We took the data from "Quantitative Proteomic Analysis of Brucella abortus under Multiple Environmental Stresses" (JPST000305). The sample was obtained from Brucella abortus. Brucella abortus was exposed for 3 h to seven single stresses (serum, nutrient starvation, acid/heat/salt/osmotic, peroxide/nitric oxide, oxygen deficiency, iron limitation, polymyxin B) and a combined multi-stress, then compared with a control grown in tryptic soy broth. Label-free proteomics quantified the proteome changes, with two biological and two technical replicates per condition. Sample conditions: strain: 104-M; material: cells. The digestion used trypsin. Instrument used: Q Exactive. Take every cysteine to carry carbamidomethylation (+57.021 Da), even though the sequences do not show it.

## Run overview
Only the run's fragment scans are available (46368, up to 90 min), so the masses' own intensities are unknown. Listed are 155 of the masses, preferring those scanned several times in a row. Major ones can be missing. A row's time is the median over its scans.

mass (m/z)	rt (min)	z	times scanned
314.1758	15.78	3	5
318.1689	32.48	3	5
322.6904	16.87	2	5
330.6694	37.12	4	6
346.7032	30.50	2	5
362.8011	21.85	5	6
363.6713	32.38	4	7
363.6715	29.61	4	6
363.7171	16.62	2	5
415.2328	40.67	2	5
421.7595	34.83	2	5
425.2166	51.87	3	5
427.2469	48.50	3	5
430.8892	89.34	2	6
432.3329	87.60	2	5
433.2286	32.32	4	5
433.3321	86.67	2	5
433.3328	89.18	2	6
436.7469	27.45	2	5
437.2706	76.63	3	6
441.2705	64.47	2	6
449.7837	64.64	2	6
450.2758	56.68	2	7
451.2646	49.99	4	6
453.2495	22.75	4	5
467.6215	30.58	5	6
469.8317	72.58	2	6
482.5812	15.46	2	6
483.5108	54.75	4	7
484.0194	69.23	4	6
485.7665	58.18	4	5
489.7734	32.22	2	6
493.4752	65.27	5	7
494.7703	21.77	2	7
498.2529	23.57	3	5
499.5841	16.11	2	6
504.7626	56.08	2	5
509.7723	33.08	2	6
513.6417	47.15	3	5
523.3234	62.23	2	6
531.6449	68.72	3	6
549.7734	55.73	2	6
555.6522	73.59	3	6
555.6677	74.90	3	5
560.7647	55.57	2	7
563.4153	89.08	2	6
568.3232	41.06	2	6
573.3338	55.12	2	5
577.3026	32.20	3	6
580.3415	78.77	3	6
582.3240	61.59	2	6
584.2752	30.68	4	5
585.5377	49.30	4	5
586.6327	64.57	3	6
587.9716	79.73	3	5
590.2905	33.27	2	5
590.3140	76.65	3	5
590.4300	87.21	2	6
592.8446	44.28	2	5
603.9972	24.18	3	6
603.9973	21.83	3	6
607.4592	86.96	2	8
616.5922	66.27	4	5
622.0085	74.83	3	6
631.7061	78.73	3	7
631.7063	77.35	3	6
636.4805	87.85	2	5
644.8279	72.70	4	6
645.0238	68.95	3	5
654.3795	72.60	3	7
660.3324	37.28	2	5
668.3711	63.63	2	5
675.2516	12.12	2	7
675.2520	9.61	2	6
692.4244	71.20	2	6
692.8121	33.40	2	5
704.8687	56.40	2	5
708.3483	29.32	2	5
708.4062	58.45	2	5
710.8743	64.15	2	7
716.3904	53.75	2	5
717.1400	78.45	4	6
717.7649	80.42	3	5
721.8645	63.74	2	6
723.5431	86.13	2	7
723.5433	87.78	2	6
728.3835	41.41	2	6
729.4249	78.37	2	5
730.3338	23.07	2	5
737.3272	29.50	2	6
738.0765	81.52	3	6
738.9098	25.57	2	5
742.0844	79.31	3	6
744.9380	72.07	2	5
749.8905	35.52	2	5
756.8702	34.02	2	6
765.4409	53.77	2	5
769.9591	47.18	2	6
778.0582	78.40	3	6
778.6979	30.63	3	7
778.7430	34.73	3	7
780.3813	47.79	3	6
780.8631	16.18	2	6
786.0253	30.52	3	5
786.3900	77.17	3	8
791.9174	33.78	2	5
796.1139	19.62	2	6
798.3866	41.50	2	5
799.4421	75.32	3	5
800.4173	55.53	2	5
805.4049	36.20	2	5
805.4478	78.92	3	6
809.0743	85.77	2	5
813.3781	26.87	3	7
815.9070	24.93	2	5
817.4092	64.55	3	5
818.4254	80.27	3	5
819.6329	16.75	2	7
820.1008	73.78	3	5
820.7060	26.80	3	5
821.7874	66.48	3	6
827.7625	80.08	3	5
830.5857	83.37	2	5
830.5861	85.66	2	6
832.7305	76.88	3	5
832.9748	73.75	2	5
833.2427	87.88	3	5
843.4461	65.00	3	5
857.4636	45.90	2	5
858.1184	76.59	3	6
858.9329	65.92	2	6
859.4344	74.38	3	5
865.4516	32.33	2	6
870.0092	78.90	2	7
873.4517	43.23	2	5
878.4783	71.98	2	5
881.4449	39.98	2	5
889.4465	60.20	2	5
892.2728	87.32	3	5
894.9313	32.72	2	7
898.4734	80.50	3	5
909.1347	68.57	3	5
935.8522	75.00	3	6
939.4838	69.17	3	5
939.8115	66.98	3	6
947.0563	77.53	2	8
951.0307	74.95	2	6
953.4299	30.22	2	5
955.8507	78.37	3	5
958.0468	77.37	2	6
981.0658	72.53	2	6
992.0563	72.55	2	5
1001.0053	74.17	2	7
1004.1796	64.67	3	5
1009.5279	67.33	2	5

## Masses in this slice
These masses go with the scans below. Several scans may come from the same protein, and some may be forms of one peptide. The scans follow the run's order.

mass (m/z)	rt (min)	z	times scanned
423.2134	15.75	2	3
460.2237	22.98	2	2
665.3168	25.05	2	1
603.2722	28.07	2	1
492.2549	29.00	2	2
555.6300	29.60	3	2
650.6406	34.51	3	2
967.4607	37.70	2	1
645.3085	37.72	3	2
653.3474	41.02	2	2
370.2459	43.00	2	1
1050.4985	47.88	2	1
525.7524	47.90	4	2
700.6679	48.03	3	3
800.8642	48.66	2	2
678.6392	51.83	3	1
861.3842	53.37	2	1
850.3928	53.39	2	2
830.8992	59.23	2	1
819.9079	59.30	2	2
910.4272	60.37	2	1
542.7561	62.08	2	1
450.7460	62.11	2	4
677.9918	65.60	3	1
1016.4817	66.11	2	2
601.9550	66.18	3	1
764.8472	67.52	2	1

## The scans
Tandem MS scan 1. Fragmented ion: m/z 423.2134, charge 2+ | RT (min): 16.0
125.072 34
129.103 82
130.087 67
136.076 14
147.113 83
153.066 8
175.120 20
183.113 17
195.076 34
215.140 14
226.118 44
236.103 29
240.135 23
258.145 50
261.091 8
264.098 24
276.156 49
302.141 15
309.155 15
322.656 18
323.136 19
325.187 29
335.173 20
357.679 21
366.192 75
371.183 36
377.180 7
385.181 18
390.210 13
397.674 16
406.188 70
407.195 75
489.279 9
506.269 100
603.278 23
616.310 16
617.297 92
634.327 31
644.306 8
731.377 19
Possible identities:
- NPQVMEK (near certain)
Assigned peaks:
y1	147.113
y2	276.156
y3	407.195
y4	506.269
y5	634.327
y6	731.377
y6++	366.192
y1-H2O	129.103
y1-NH3	130.087
y2-H2O	258.145
y5-H2O	616.310
y5-NH3	617.297
y5-NH3++	309.155
y6-NH3++	357.679
b2-NH3	195.076
b3-NH3	323.136
int PQ	226.118
int ME	261.091
int PQV	325.187

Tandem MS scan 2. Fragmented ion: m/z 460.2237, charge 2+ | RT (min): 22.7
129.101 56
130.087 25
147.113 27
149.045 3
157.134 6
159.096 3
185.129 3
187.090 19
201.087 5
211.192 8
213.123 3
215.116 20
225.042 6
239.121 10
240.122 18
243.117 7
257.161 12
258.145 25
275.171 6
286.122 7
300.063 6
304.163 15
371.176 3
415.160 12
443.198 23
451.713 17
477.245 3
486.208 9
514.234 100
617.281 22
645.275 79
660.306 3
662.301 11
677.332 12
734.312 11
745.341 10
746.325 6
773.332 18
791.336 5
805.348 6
Possible identities: no reliable match

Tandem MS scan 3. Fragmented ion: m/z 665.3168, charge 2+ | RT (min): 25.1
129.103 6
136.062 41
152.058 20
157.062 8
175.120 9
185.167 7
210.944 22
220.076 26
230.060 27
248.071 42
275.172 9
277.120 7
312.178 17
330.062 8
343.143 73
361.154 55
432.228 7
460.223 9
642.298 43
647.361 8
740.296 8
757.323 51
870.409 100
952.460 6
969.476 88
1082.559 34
Possible identities:
- CSIVLDNSEHR (near certain)
Assigned peaks:
y1	175.120
y2	312.178
y5	642.298
y6	757.323
y7	870.409
y8	969.476
y9	1082.559
b2	248.071
b3	361.154
b4	460.223
y6-NH3	740.296
b2-H2O	230.060
b3-H2O	343.143
a2	220.076
a4	432.228

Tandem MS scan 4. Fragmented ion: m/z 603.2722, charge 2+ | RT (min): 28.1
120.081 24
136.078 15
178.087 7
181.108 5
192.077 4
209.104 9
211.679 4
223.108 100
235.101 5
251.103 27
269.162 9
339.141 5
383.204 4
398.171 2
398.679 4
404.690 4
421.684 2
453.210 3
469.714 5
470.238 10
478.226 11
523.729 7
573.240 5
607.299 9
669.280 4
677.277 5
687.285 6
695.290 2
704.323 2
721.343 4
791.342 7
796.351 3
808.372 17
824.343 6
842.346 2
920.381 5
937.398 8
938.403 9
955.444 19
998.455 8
Possible identities:
- SYFSNHSNHI (near certain)
Assigned peaks:
y2	269.162
y3	383.204
y4	470.238
y5	607.299
y6	721.343
y7	808.372
y7++	404.690
y8	955.444
y8++	478.226
b2	251.103
b3	398.171
y4-NH3	453.210
y6-NH3	704.323
y7-NH3	791.342
y8-NH3++	469.714
a2	223.108
int SNH	339.141
Imm-F	120.081
Imm-Y	136.078

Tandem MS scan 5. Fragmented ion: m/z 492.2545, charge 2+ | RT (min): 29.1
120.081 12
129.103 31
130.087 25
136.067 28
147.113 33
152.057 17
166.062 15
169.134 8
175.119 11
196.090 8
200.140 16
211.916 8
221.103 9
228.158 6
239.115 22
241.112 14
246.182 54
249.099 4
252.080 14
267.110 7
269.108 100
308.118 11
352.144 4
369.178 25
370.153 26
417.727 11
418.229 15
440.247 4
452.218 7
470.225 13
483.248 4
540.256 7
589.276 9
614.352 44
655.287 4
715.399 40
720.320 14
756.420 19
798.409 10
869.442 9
Possible identities:
- MHTPVGDVK (near certain)
Assigned peaks:
y1	147.113
y2	246.182
y4	418.229
y6	614.352
y7	715.399
b2	269.108
b3	370.153
y1-H2O	129.103
y1-NH3	130.087
y8-H2O++	417.727
b3-H2O	352.144
b7-H2O	720.320
a2	241.112
precursor-H2O++	483.248
int HT-H2O	221.103
int HT	239.115
int PVGD	369.178

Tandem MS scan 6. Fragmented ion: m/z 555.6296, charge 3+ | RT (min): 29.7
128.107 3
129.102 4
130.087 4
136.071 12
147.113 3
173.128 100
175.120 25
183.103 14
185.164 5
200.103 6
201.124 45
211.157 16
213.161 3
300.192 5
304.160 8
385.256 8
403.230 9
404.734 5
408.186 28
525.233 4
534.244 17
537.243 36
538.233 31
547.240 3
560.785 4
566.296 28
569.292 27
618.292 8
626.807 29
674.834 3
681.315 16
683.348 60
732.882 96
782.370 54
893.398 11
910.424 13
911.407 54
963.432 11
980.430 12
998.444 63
Possible identities:
- SIVLDNSEHREPLR (very likely)
Assigned peaks:
y1	175.120
y3	385.256
y9++	569.292
y10++	626.807
y11++	683.348
y12++	732.882
b2	201.124
b3	300.192
y9-NH3++	560.785
y10-NH3++	618.292
y11-NH3++	674.834
a2	173.128
int IV-CO	185.164
int IV	213.161

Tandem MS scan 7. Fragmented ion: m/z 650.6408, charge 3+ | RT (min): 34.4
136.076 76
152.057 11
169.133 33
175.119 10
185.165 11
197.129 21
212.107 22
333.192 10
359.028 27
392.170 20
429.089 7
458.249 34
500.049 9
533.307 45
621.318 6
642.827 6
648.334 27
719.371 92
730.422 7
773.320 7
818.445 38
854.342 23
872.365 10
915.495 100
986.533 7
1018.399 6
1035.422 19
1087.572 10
Possible identities:
- M(ox)PHSASTGSYPVADSLSAR (very likely)
Assigned peaks:
y1	175.119
y3	333.192
y5	533.307
y6	648.334
y7	719.371
y8	818.445
y9	915.495
y9++	458.249
b9	872.365
b10	1035.422
b9-H2O	854.342
int PV-CO	169.133
int PV	197.129
Imm-Y	136.076

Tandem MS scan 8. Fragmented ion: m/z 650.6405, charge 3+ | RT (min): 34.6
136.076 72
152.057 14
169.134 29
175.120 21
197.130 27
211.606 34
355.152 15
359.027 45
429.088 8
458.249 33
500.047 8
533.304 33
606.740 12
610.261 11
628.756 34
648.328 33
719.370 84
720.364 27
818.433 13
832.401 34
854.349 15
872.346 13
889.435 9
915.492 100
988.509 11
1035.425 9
The same precursor as scan 7 and at about the same time. The peaks in common include that scan's b10, y1, y5, y6, y7, y8, y9 and y9++.
Possible identities:
- M(ox)PHSASTGSYPVADSLSAR (very likely)
Assigned peaks:
y1	175.120
y5	533.304
y6	648.328
y7	719.370
y8	818.433
y9	915.492
y9++	458.249
b9	872.346
b10	1035.425
b9-H2O	854.349
int PV-CO	169.134
int PV	197.130
Imm-Y	136.076

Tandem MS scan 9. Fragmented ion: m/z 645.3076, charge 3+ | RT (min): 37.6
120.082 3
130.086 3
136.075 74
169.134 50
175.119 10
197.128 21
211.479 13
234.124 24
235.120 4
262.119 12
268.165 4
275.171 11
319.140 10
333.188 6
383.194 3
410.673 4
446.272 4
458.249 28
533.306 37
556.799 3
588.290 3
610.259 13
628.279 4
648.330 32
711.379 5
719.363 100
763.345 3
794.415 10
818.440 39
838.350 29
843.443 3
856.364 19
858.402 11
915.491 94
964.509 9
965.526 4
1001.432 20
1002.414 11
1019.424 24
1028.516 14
Compared with scan 8, the neutral mass is about 16.00 Da lighter. The peaks in common include scan 8's y1, y5, y6, y7, y8, y9 and y9++. Moved by the same mass: scan 8's b9 to 856.364, b10 to 1019.424.
Possible identities:
- MPHSASTGSYPVADSLSAR (near certain)
Assigned peaks:
y1	175.119
y3	333.188
y4	446.272
y5	533.306
y6	648.330
y7	719.363
y8	818.440
y9	915.491
y9++	458.249
b9	856.364
b10	1019.424
b9-H2O	838.350
int PV-CO	169.134
int PV	197.128
int PH	235.120
int PVA	268.165
int PVAD	383.194
Imm-Y	136.075

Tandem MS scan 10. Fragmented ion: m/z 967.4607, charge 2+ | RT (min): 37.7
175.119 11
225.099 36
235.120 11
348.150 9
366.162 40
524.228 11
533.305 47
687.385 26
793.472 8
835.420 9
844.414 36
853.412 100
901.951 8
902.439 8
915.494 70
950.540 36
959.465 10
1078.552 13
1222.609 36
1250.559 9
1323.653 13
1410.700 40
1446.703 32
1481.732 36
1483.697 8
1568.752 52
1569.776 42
Same neutral mass as scan 9, in a different charge state and at about the same time. The peaks in common include that scan's y1, y5 and y9.
Possible identities:
- MPHSASTGSYPVADSLSAR (near certain)
Assigned peaks:
y1	175.119
y5	533.305
y9	915.494
y10	1078.552
y12	1222.609
y13	1323.653
y14	1410.700
y15	1481.732
y16	1568.752
y17++	853.412
y18++	901.951
b3	366.162
b5	524.228
y17-H2O++	844.414
b3-H2O	348.150
int HS	225.099
int PH	235.120

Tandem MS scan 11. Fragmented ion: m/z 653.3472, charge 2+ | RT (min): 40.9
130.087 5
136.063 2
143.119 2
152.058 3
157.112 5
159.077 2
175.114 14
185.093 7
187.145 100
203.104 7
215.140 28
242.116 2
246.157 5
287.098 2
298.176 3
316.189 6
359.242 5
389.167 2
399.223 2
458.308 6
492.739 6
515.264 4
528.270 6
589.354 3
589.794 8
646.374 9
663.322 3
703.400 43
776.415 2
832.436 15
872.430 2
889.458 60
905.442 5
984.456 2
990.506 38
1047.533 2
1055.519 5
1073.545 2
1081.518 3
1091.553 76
Possible identities:
- TITTGEGGMVLAR (near certain)
Assigned peaks:
y2	246.157
y3	359.242
y4	458.308
y5	589.354
y6	646.374
y7	703.400
y8	832.436
y9	889.458
y10	990.506
y11	1091.553
b2	215.140
b3	316.189
y9-NH3	872.430
y11-H2O	1073.545
b3-H2O	298.176
b4-H2O	399.223
a2	187.145
int TG	159.077
int TT-H2O	185.093
int TT	203.104
int TTGE	389.167

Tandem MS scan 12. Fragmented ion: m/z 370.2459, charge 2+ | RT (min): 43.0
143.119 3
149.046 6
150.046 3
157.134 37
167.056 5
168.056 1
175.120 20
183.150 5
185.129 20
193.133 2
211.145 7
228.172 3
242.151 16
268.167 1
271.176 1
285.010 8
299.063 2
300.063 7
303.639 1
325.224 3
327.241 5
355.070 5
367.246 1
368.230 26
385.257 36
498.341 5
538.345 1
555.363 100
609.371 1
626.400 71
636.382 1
Possible identities:
- LAGLPLR (near certain)
Assigned peaks:
y1	175.120
y3	385.257
y4	498.341
y5	555.363
y6	626.400
b2	185.129
b3	242.151
y2-NH3	271.176
y3-H2O	367.246
y3-NH3	368.230
y6-NH3	609.371
a2	157.134
int LP-CO	183.150
int LP	211.145
int GLP	268.167

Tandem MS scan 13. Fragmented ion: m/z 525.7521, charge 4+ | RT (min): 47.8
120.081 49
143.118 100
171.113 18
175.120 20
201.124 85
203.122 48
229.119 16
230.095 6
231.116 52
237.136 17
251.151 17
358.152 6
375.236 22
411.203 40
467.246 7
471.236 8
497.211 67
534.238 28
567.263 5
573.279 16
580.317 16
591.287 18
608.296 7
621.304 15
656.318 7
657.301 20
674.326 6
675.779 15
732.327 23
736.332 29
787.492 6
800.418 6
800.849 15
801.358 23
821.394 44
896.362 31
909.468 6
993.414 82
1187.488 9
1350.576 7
Possible identities:
- AVMVVHLYGHPCDMDSIR (near certain)
Assigned peaks:
y1	175.120
y3	375.236
y5	621.304
y6	736.332
y7	896.362
y8	993.414
y8++	497.211
y10	1187.488
y11++	675.779
y12++	732.327
y13++	800.849
y13+++	534.238
y14+++	567.263
b2	171.113
a2	143.118
int SI	201.124
int VM-CO	203.122
int VM	231.116
int VH	237.136
int HL	251.151
int YGH	358.152
int MVVH	467.246
int HLYG	471.236

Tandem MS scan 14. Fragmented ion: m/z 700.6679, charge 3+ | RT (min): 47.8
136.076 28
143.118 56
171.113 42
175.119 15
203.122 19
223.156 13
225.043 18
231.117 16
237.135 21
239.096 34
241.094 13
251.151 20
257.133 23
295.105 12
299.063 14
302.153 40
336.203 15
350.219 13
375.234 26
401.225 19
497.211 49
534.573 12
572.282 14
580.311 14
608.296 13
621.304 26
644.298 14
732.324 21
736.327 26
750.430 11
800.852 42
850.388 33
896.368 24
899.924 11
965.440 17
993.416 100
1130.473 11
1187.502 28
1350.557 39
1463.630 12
Same neutral mass as scan 13, at another charge and at about the same time. Recurring here: that scan's y5, y6, y7, y8, y8++, y10, y12++ and y13++.
Possible identities:
- AVMVVHLYGHPCDMDSIR (near certain)
Assigned peaks:
y1	175.119
y3	375.234
y5	621.304
y6	736.327
y7	896.368
y8	993.416
y8++	497.211
y9	1130.473
y10	1187.502
y11	1350.557
y12	1463.630
y12++	732.324
y13++	800.852
y14++	850.388
y15++	899.924
y16++	965.440
b2	171.113
b3	302.153
b4	401.225
b7	750.430
a2	143.118
int VM-CO	203.122
int HL-CO	223.156
int VM	231.117
int VH	237.135
int HL	251.151
int VVH	336.203
int VHL	350.219
Imm-Y	136.076

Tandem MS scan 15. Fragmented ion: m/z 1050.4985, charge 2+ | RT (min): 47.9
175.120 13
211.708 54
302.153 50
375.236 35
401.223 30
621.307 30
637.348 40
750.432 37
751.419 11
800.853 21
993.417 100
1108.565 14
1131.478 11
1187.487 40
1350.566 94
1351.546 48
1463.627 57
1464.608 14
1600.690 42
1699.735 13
The same neutral mass as scan 14, in a different charge state and at about the same time. Shared peaks include scan 14's y1, y3, y5, y8, y10, y11, y12 and y13++.
Possible identities:
- AVMVVHLYGHPCDMDSIR (near certain)
Assigned peaks:
y1	175.120
y3	375.236
y5	621.307
y8	993.417
y10	1187.487
y11	1350.566
y12	1463.627
y13	1600.690
y13++	800.853
y14	1699.735
b3	302.153
b4	401.223
b6	637.348
b7	750.432

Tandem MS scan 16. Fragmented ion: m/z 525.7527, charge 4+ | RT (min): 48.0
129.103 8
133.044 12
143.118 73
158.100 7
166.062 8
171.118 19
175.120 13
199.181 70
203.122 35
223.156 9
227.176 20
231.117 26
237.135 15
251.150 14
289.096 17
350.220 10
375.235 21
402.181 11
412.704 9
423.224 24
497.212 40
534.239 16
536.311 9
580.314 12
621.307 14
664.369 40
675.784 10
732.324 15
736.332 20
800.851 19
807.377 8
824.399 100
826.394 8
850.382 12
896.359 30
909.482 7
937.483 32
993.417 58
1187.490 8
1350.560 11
The same neutral mass as scan 14, at another charge and at about the same time. Recurring here: scan 14's y7, y8, y8++, y10, y11, y12++, y13++ and y14++.
Possible identities:
- AVMVVHLYGHPCDMDSIR (near certain)
Assigned peaks:
y1	175.120
y3	375.235
y5	621.307
y6	736.332
y7	896.359
y8	993.417
y8++	497.212
y10	1187.490
y11	1350.560
y11++	675.784
y12++	732.324
y13++	800.851
y13+++	534.239
y14++	850.382
a2	143.118
int VM-CO	203.122
int HL-CO	223.156
int VM	231.117
int VH	237.135
int HL	251.150
int VHL	350.220
Imm-C(cam)	133.044

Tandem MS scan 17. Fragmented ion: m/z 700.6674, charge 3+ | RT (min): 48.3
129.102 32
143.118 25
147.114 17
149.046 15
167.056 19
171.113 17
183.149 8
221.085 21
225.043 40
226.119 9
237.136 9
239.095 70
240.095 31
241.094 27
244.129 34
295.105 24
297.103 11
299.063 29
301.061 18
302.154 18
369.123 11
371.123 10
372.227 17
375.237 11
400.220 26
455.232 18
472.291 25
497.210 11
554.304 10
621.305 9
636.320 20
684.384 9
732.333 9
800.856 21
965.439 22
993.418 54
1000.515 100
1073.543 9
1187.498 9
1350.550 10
Same neutral mass as scan 13, in a different charge state. Shared peaks include that scan's b2, y3, y5, y8, y8++, y10, y12++ and y13++.
Possible identities:
- AVMVVHLYGHPCDMDSIR (near certain)
Assigned peaks:
y3	375.237
y5	621.305
y8	993.418
y8++	497.210
y10	1187.498
y11	1350.550
y12++	732.333
y13++	800.856
y16++	965.439
b2	171.113
b3	302.154
a2	143.118

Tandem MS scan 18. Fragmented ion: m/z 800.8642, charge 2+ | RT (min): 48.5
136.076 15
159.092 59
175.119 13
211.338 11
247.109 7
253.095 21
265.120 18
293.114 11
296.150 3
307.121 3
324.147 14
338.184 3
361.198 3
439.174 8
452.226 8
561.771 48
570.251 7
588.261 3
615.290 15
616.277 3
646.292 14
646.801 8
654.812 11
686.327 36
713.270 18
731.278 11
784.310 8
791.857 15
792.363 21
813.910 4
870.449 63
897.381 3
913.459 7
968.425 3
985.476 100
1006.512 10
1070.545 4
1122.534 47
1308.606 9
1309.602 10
Possible identities:
- EYWHDALAYNYR (near certain)
Assigned peaks:
y1	175.119
y2	338.184
y3	452.226
y4	615.290
y5	686.327
y7	870.449
y8	985.476
y9	1122.534
y9++	561.771
y10	1308.606
y10++	654.812
b2	293.114
b5	731.278
y10-NH3++	646.292
b5-H2O	713.270
b6-H2O	784.310
b8-H2O	968.425
a2	265.120
precursor-H2O++	791.857
int HD	253.095
int WH-CO	296.150
int WH	324.147
int WHD	439.174
Imm-Y	136.076
Imm-W	159.092
precursor-H2O++ 13C	792.363
y10 13C	1309.602

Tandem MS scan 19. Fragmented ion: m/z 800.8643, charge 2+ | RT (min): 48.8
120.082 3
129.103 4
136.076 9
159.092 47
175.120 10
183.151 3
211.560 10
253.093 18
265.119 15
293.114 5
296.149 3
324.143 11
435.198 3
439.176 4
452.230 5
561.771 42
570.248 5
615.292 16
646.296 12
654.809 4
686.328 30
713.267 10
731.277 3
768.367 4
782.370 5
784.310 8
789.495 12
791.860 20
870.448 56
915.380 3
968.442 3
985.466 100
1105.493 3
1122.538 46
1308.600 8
Same precursor as scan 18 and at about the same time. The peaks in common include that scan's y4, y5, y7, y8, y9, y9++, y10 and y10++.
Possible identities:
- EYWHDALAYNYR (near certain)
Assigned peaks:
y1	175.120
y3	452.230
y4	615.292
y5	686.328
y7	870.448
y8	985.466
y9	1122.538
y9++	561.771
y10	1308.600
y10++	654.809
b2	293.114
b5	731.277
y3-NH3	435.198
y9-NH3	1105.493
y10-NH3++	646.296
b5-H2O	713.267
b6-H2O	784.310
b8-H2O	968.442
a2	265.119
precursor-H2O++	791.860
int HD	253.093
int WHD	439.176
Imm-Y	136.076
Imm-W	159.092

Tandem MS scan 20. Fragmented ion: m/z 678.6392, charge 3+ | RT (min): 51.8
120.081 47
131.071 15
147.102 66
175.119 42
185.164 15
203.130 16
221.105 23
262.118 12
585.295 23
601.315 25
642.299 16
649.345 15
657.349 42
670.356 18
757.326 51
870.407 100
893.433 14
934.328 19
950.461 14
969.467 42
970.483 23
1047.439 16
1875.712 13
Against scan 3, this peptide measures about 704.28 Da heavier. Recurring here: that scan's y1, y5, y6, y7 and y8.
Possible identities:
- HSYWMCSIVLDNSEHR (very likely)
Assigned peaks:
y1	175.119
y5	642.299
y6	757.326
y7	870.407
y8	969.467
y10++	585.295
b7-H2O	934.328

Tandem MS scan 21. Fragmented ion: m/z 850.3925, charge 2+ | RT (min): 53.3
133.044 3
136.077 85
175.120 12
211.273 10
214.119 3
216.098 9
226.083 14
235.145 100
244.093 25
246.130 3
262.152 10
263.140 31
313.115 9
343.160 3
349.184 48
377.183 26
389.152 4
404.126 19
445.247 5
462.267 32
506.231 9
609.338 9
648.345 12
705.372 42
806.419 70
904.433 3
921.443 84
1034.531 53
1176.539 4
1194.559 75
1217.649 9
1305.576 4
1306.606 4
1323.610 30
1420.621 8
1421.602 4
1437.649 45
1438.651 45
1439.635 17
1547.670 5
Possible identities:
- YVNECLDTGWISSR (near certain)
Assigned peaks:
y1	175.120
y2	262.152
y3	349.184
y4	462.267
y5	648.345
y6	705.372
y7	806.419
y8	921.443
y9	1034.531
y10	1194.559
y11	1323.610
y12	1437.649
b2	263.140
b3	377.183
b4	506.231
b12	1438.651
y4-NH3	445.247
y10-H2O	1176.539
b12-H2O	1420.621
b12-NH3	1421.602
a2	235.145
int VN	214.119
int NE-CO	216.098
int NE-H2O	226.083
int NE	244.093
int VNE	343.160
int CLD	389.152
int NEC	404.126
Imm-C(cam)	133.044
Imm-Y	136.077

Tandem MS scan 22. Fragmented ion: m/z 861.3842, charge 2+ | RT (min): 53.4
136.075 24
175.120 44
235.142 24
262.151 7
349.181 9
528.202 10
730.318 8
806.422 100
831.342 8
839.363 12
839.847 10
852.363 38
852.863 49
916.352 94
Possible identities:
- YVNECLDTGWISSR plus a sodium ion in place of a proton (+21.982 Da), site not determined (toss-up)
Assigned peaks:
y1	175.120
y2	262.151
y3	349.181
y7	806.422
y12++	730.318
b4	528.202
b7	916.352
a2	235.142
precursor-H2O++	852.363
precursor-NH3++	852.863
Imm-Y	136.075

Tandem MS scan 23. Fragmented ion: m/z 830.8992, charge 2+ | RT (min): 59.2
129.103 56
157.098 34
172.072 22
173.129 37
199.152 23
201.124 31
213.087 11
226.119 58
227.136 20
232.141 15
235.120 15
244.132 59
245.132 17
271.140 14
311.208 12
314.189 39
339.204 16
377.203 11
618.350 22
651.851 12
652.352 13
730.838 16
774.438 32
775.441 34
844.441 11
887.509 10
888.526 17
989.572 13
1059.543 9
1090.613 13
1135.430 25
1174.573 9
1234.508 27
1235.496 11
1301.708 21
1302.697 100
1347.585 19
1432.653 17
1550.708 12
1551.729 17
Possible identities:
- SLLLVEDCAEGFGTK plus a sodium ion in place of a proton (+21.982 Da), site not determined (toss-up)
Assigned peaks:
y10	1135.430
y11	1234.508
y12	1347.585
y13++	730.838
b2	201.124
y1-H2O	129.103
a2	173.129

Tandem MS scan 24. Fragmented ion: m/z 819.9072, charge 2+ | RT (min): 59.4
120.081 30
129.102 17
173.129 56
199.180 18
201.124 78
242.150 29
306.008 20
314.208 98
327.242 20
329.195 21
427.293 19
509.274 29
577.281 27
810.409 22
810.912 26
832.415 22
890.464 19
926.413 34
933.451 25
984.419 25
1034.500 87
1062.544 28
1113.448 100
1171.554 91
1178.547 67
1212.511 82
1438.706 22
Possible identities:
- SLLLVEDCAEGFGTK (very likely)
Assigned peaks:
y5	509.274
y9	984.419
y10	1113.448
y11	1212.511
y13	1438.706
b2	201.124
b3	314.208
b4	427.293
y1-H2O	129.102
a2	173.129
precursor-H2O++	810.912
Imm-F	120.081

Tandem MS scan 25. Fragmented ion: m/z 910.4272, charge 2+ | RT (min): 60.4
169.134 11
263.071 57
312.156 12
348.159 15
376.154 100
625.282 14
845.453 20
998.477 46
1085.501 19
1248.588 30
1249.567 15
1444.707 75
Possible identities:
- M(ox)DIPVYSPYLCGNFK (very likely)
Assigned peaks:
y5	625.282
y8	998.477
y9	1085.501
y10	1248.588
y12	1444.707
b2	263.071
b3	376.154
b3-CH4SO	312.156
a3	348.159

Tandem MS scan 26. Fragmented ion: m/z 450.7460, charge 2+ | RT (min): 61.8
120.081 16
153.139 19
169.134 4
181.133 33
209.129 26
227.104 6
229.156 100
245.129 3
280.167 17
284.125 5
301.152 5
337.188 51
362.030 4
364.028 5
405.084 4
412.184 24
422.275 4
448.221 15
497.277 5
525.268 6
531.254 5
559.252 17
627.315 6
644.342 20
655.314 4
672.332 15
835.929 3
Possible identities: no reliable match

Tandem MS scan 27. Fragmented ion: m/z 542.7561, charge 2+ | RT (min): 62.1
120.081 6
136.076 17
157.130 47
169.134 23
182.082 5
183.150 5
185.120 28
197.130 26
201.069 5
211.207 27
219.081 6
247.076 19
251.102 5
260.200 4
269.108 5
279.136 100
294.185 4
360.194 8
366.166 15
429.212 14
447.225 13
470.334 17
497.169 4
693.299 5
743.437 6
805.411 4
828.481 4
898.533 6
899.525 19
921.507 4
Possible identities:
- MDIPVYSPY (near certain)
Assigned peaks:
y1	182.082
y2	279.136
y3	366.166
b2	247.076
a2	219.081
int PVY	360.194
int PVYS	447.225
Imm-Y	136.076

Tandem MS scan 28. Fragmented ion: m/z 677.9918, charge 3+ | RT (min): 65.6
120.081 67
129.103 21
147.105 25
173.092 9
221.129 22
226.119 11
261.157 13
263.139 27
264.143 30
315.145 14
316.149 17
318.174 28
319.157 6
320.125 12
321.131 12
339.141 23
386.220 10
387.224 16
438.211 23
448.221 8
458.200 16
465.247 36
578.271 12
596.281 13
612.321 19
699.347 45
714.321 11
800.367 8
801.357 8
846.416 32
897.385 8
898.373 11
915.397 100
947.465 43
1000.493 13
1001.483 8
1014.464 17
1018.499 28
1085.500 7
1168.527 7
Possible identities:
- NSHVGTFGDVATFSFFGNK (near certain)
Assigned peaks:
y2	261.157
y3	318.174
y4	465.247
y5	612.321
y6	699.347
y7	846.416
y8	947.465
y9	1018.499
b3	339.141
b4	438.211
b6	596.281
b8	800.367
b9	915.397
b9++	458.200
b10	1014.464
b11	1085.500
y1-H2O	129.103
y4-NH3	448.221
y9-H2O	1000.493
y9-NH3	1001.483
b3-H2O	321.131
b6-H2O	578.271
b9-H2O	897.385
b9-NH3	898.373
b12-H2O	1168.527
int AT	173.092
int FGD	320.125
Imm-F	120.081

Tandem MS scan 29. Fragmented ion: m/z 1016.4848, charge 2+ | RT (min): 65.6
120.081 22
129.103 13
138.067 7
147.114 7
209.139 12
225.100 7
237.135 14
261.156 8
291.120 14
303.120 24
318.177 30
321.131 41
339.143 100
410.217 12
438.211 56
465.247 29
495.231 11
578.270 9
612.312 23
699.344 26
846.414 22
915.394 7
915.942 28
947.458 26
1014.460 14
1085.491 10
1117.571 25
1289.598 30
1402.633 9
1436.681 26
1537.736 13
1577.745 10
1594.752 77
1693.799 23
Same neutral mass as scan 28, at another charge and at about the same time. Shared peaks include that scan's b11, y2, y3, y4, y5, y6, y7 and y8.
Possible identities:
- NSHVGTFGDVATFSFFGNK (near certain)
Assigned peaks:
y1	147.114
y2	261.156
y3	318.177
y4	465.247
y5	612.312
y6	699.344
y7	846.414
y8	947.458
y10	1117.571
y12	1289.598
y13	1436.681
y14	1537.736
y15	1594.752
y16	1693.799
y17++	915.942
b3	339.143
b4	438.211
b5	495.231
b9	915.394
b10	1014.460
b11	1085.491
y1-H2O	129.103
y15-NH3	1577.745
b3-H2O	321.131
b6-H2O	578.270
b14-H2O	1402.633
a4	410.217
int HV-CO	209.139
int SH	225.100
int HV	237.135
Imm-F	120.081

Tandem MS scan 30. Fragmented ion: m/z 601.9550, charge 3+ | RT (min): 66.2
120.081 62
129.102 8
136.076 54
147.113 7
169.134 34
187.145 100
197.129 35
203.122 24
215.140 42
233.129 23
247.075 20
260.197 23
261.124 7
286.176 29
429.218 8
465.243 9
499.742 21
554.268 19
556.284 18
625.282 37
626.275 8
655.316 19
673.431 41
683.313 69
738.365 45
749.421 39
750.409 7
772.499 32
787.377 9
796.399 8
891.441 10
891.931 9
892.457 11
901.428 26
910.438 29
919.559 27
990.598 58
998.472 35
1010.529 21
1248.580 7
Against scan 25, this peptide measures about 16.00 Da lighter. Shared peaks include scan 25's y5, y8 and y10. Moved by the same mass: that scan's b2 to 247.075.
Possible identities:
- MDIPVYSPYLCGNFK (near certain)
Assigned peaks:
y1	147.113
y4	465.243
y4++	233.129
y5	625.282
y6	738.365
y7	901.428
y8	998.472
y8++	499.742
y10	1248.580
b2	247.075
b5	556.284
y1-H2O	129.102
Imm-F	120.081
Imm-Y	136.076
Likely co-fragmented peptide: RPGADGEIGGFGGLFDLK, 3+, precursor 602.65. Ions: y2 260.197, b6 554.268, b7 683.313, y7 749.421, b8 796.399, b10 910.438, y10 1010.529

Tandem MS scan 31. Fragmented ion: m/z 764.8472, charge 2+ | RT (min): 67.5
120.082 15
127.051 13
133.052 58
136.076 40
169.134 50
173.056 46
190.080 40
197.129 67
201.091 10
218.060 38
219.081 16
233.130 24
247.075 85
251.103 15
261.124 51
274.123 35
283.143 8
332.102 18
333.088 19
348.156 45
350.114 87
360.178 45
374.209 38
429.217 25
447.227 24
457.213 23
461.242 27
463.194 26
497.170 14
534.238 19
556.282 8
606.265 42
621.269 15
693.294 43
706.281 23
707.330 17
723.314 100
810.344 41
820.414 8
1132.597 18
Against scan 30, this peptide measures about 275.16 Da lighter. Recurring here: that scan's b2 and b5. Moved by the same mass: that scan's y4 to 190.080 (y2 here), y5 to 350.114 (y3 here), y6 to 463.194 (y4 here), y8 to 723.314 (y6 here).
Possible identities:
- MDIPVYSPYLCGN (near certain)
Assigned peaks:
y2	190.080
y3	350.114
y4	463.194
y6	723.314
y7	810.344
b2	247.075
b4	457.213
b5	556.282
y2-NH3	173.056
y3-H2O	332.102
y3-NH3	333.088
y6-NH3	706.281
a2	219.081
a4	429.217
int PV-CO	169.134
int PV	197.129
int CG	218.060
int PY-CO	233.130
int YS	251.103
int PY	261.124
int LC	274.123
int YSP	348.156
int PYL	374.209
int PVYS	447.227
int SPYL	461.242
int PYLC	534.238
Imm-Y	136.076

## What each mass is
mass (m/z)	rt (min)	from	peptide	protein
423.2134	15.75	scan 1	NPQVMEK	GDP-perosamine synthase (Q57EK4)
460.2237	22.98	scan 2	unknown	-
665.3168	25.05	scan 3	CSIVLDNSEHR	GDP-perosamine synthase (Q57EK4)
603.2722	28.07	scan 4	SYFSNHSNHI	GDP-perosamine synthase (Q57EK4)
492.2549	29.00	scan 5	MHTPVGDVK	GDP-perosamine synthase (Q57EK4)
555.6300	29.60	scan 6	SIVLDNSEHREPLR	GDP-perosamine synthase (Q57EK4)
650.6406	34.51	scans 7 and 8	M(ox)PHSASTGSYPVADSLSAR	GDP-perosamine synthase (Q57EK4)
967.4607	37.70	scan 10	MPHSASTGSYPVADSLSAR	GDP-perosamine synthase (Q57EK4)
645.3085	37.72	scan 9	MPHSASTGSYPVADSLSAR	GDP-perosamine synthase (Q57EK4)
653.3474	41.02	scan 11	TITTGEGGMVLAR	GDP-perosamine synthase (Q57EK4)
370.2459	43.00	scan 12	LAGLPLR	GDP-perosamine synthase (Q57EK4)
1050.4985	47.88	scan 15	AVMVVHLYGHPCDMDSIR	GDP-perosamine synthase (Q57EK4)
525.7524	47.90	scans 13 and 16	AVMVVHLYGHPCDMDSIR	GDP-perosamine synthase (Q57EK4)
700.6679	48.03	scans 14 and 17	AVMVVHLYGHPCDMDSIR	GDP-perosamine synthase (Q57EK4)
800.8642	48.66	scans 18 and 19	EYWHDALAYNYR	GDP-perosamine synthase (Q57EK4)
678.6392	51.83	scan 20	HSYWMCSIVLDNSEHR	GDP-perosamine synthase (Q57EK4)
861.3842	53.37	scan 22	YVNECLDTGWISSR plus a sodium ion in place of a proton (+21.982 Da), site not determined (only a guess)	GDP-perosamine synthase (Q57EK4), if the peptide is right
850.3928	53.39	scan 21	YVNECLDTGWISSR	GDP-perosamine synthase (Q57EK4)
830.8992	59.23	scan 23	SLLLVEDCAEGFGTK with a sodium ion in place of a proton (+21.982 Da); the site is not settled (only a guess)	GDP-perosamine synthase (Q57EK4), if the peptide is right
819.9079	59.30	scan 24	SLLLVEDCAEGFGTK	GDP-perosamine synthase (Q57EK4)
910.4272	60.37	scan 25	M(ox)DIPVYSPYLCGNFK	GDP-perosamine synthase (Q57EK4)
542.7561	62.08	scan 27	MDIPVYSPY	GDP-perosamine synthase (Q57EK4)
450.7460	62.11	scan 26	unknown	-
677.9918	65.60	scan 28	NSHVGTFGDVATFSFFGNK	GDP-perosamine synthase (Q57EK4)
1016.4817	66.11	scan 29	NSHVGTFGDVATFSFFGNK	GDP-perosamine synthase (Q57EK4)
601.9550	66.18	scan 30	MDIPVYSPYLCGNFK	GDP-perosamine synthase (Q57EK4)
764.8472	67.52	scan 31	MDIPVYSPYLCGN	GDP-perosamine synthase (Q57EK4)

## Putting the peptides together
- Scans 1, 3, 4, 5, 6, 7, 8, 9, 10, 11, 12, 13, 14, 15, 16, 17, 18, 19, 20, 21, 24, 25, 27, 28, 29, 30 and 31: 17 peptides of GDP-perosamine synthase (BruAb1_0544, Q57EK4). These scans cover residues 1-15, 17-30, 123-140, 147-161, 164-202, 216-227, 261-296, 316-334 and 358-367 of its 367 residues. Scans 22 and 23 may belong here too.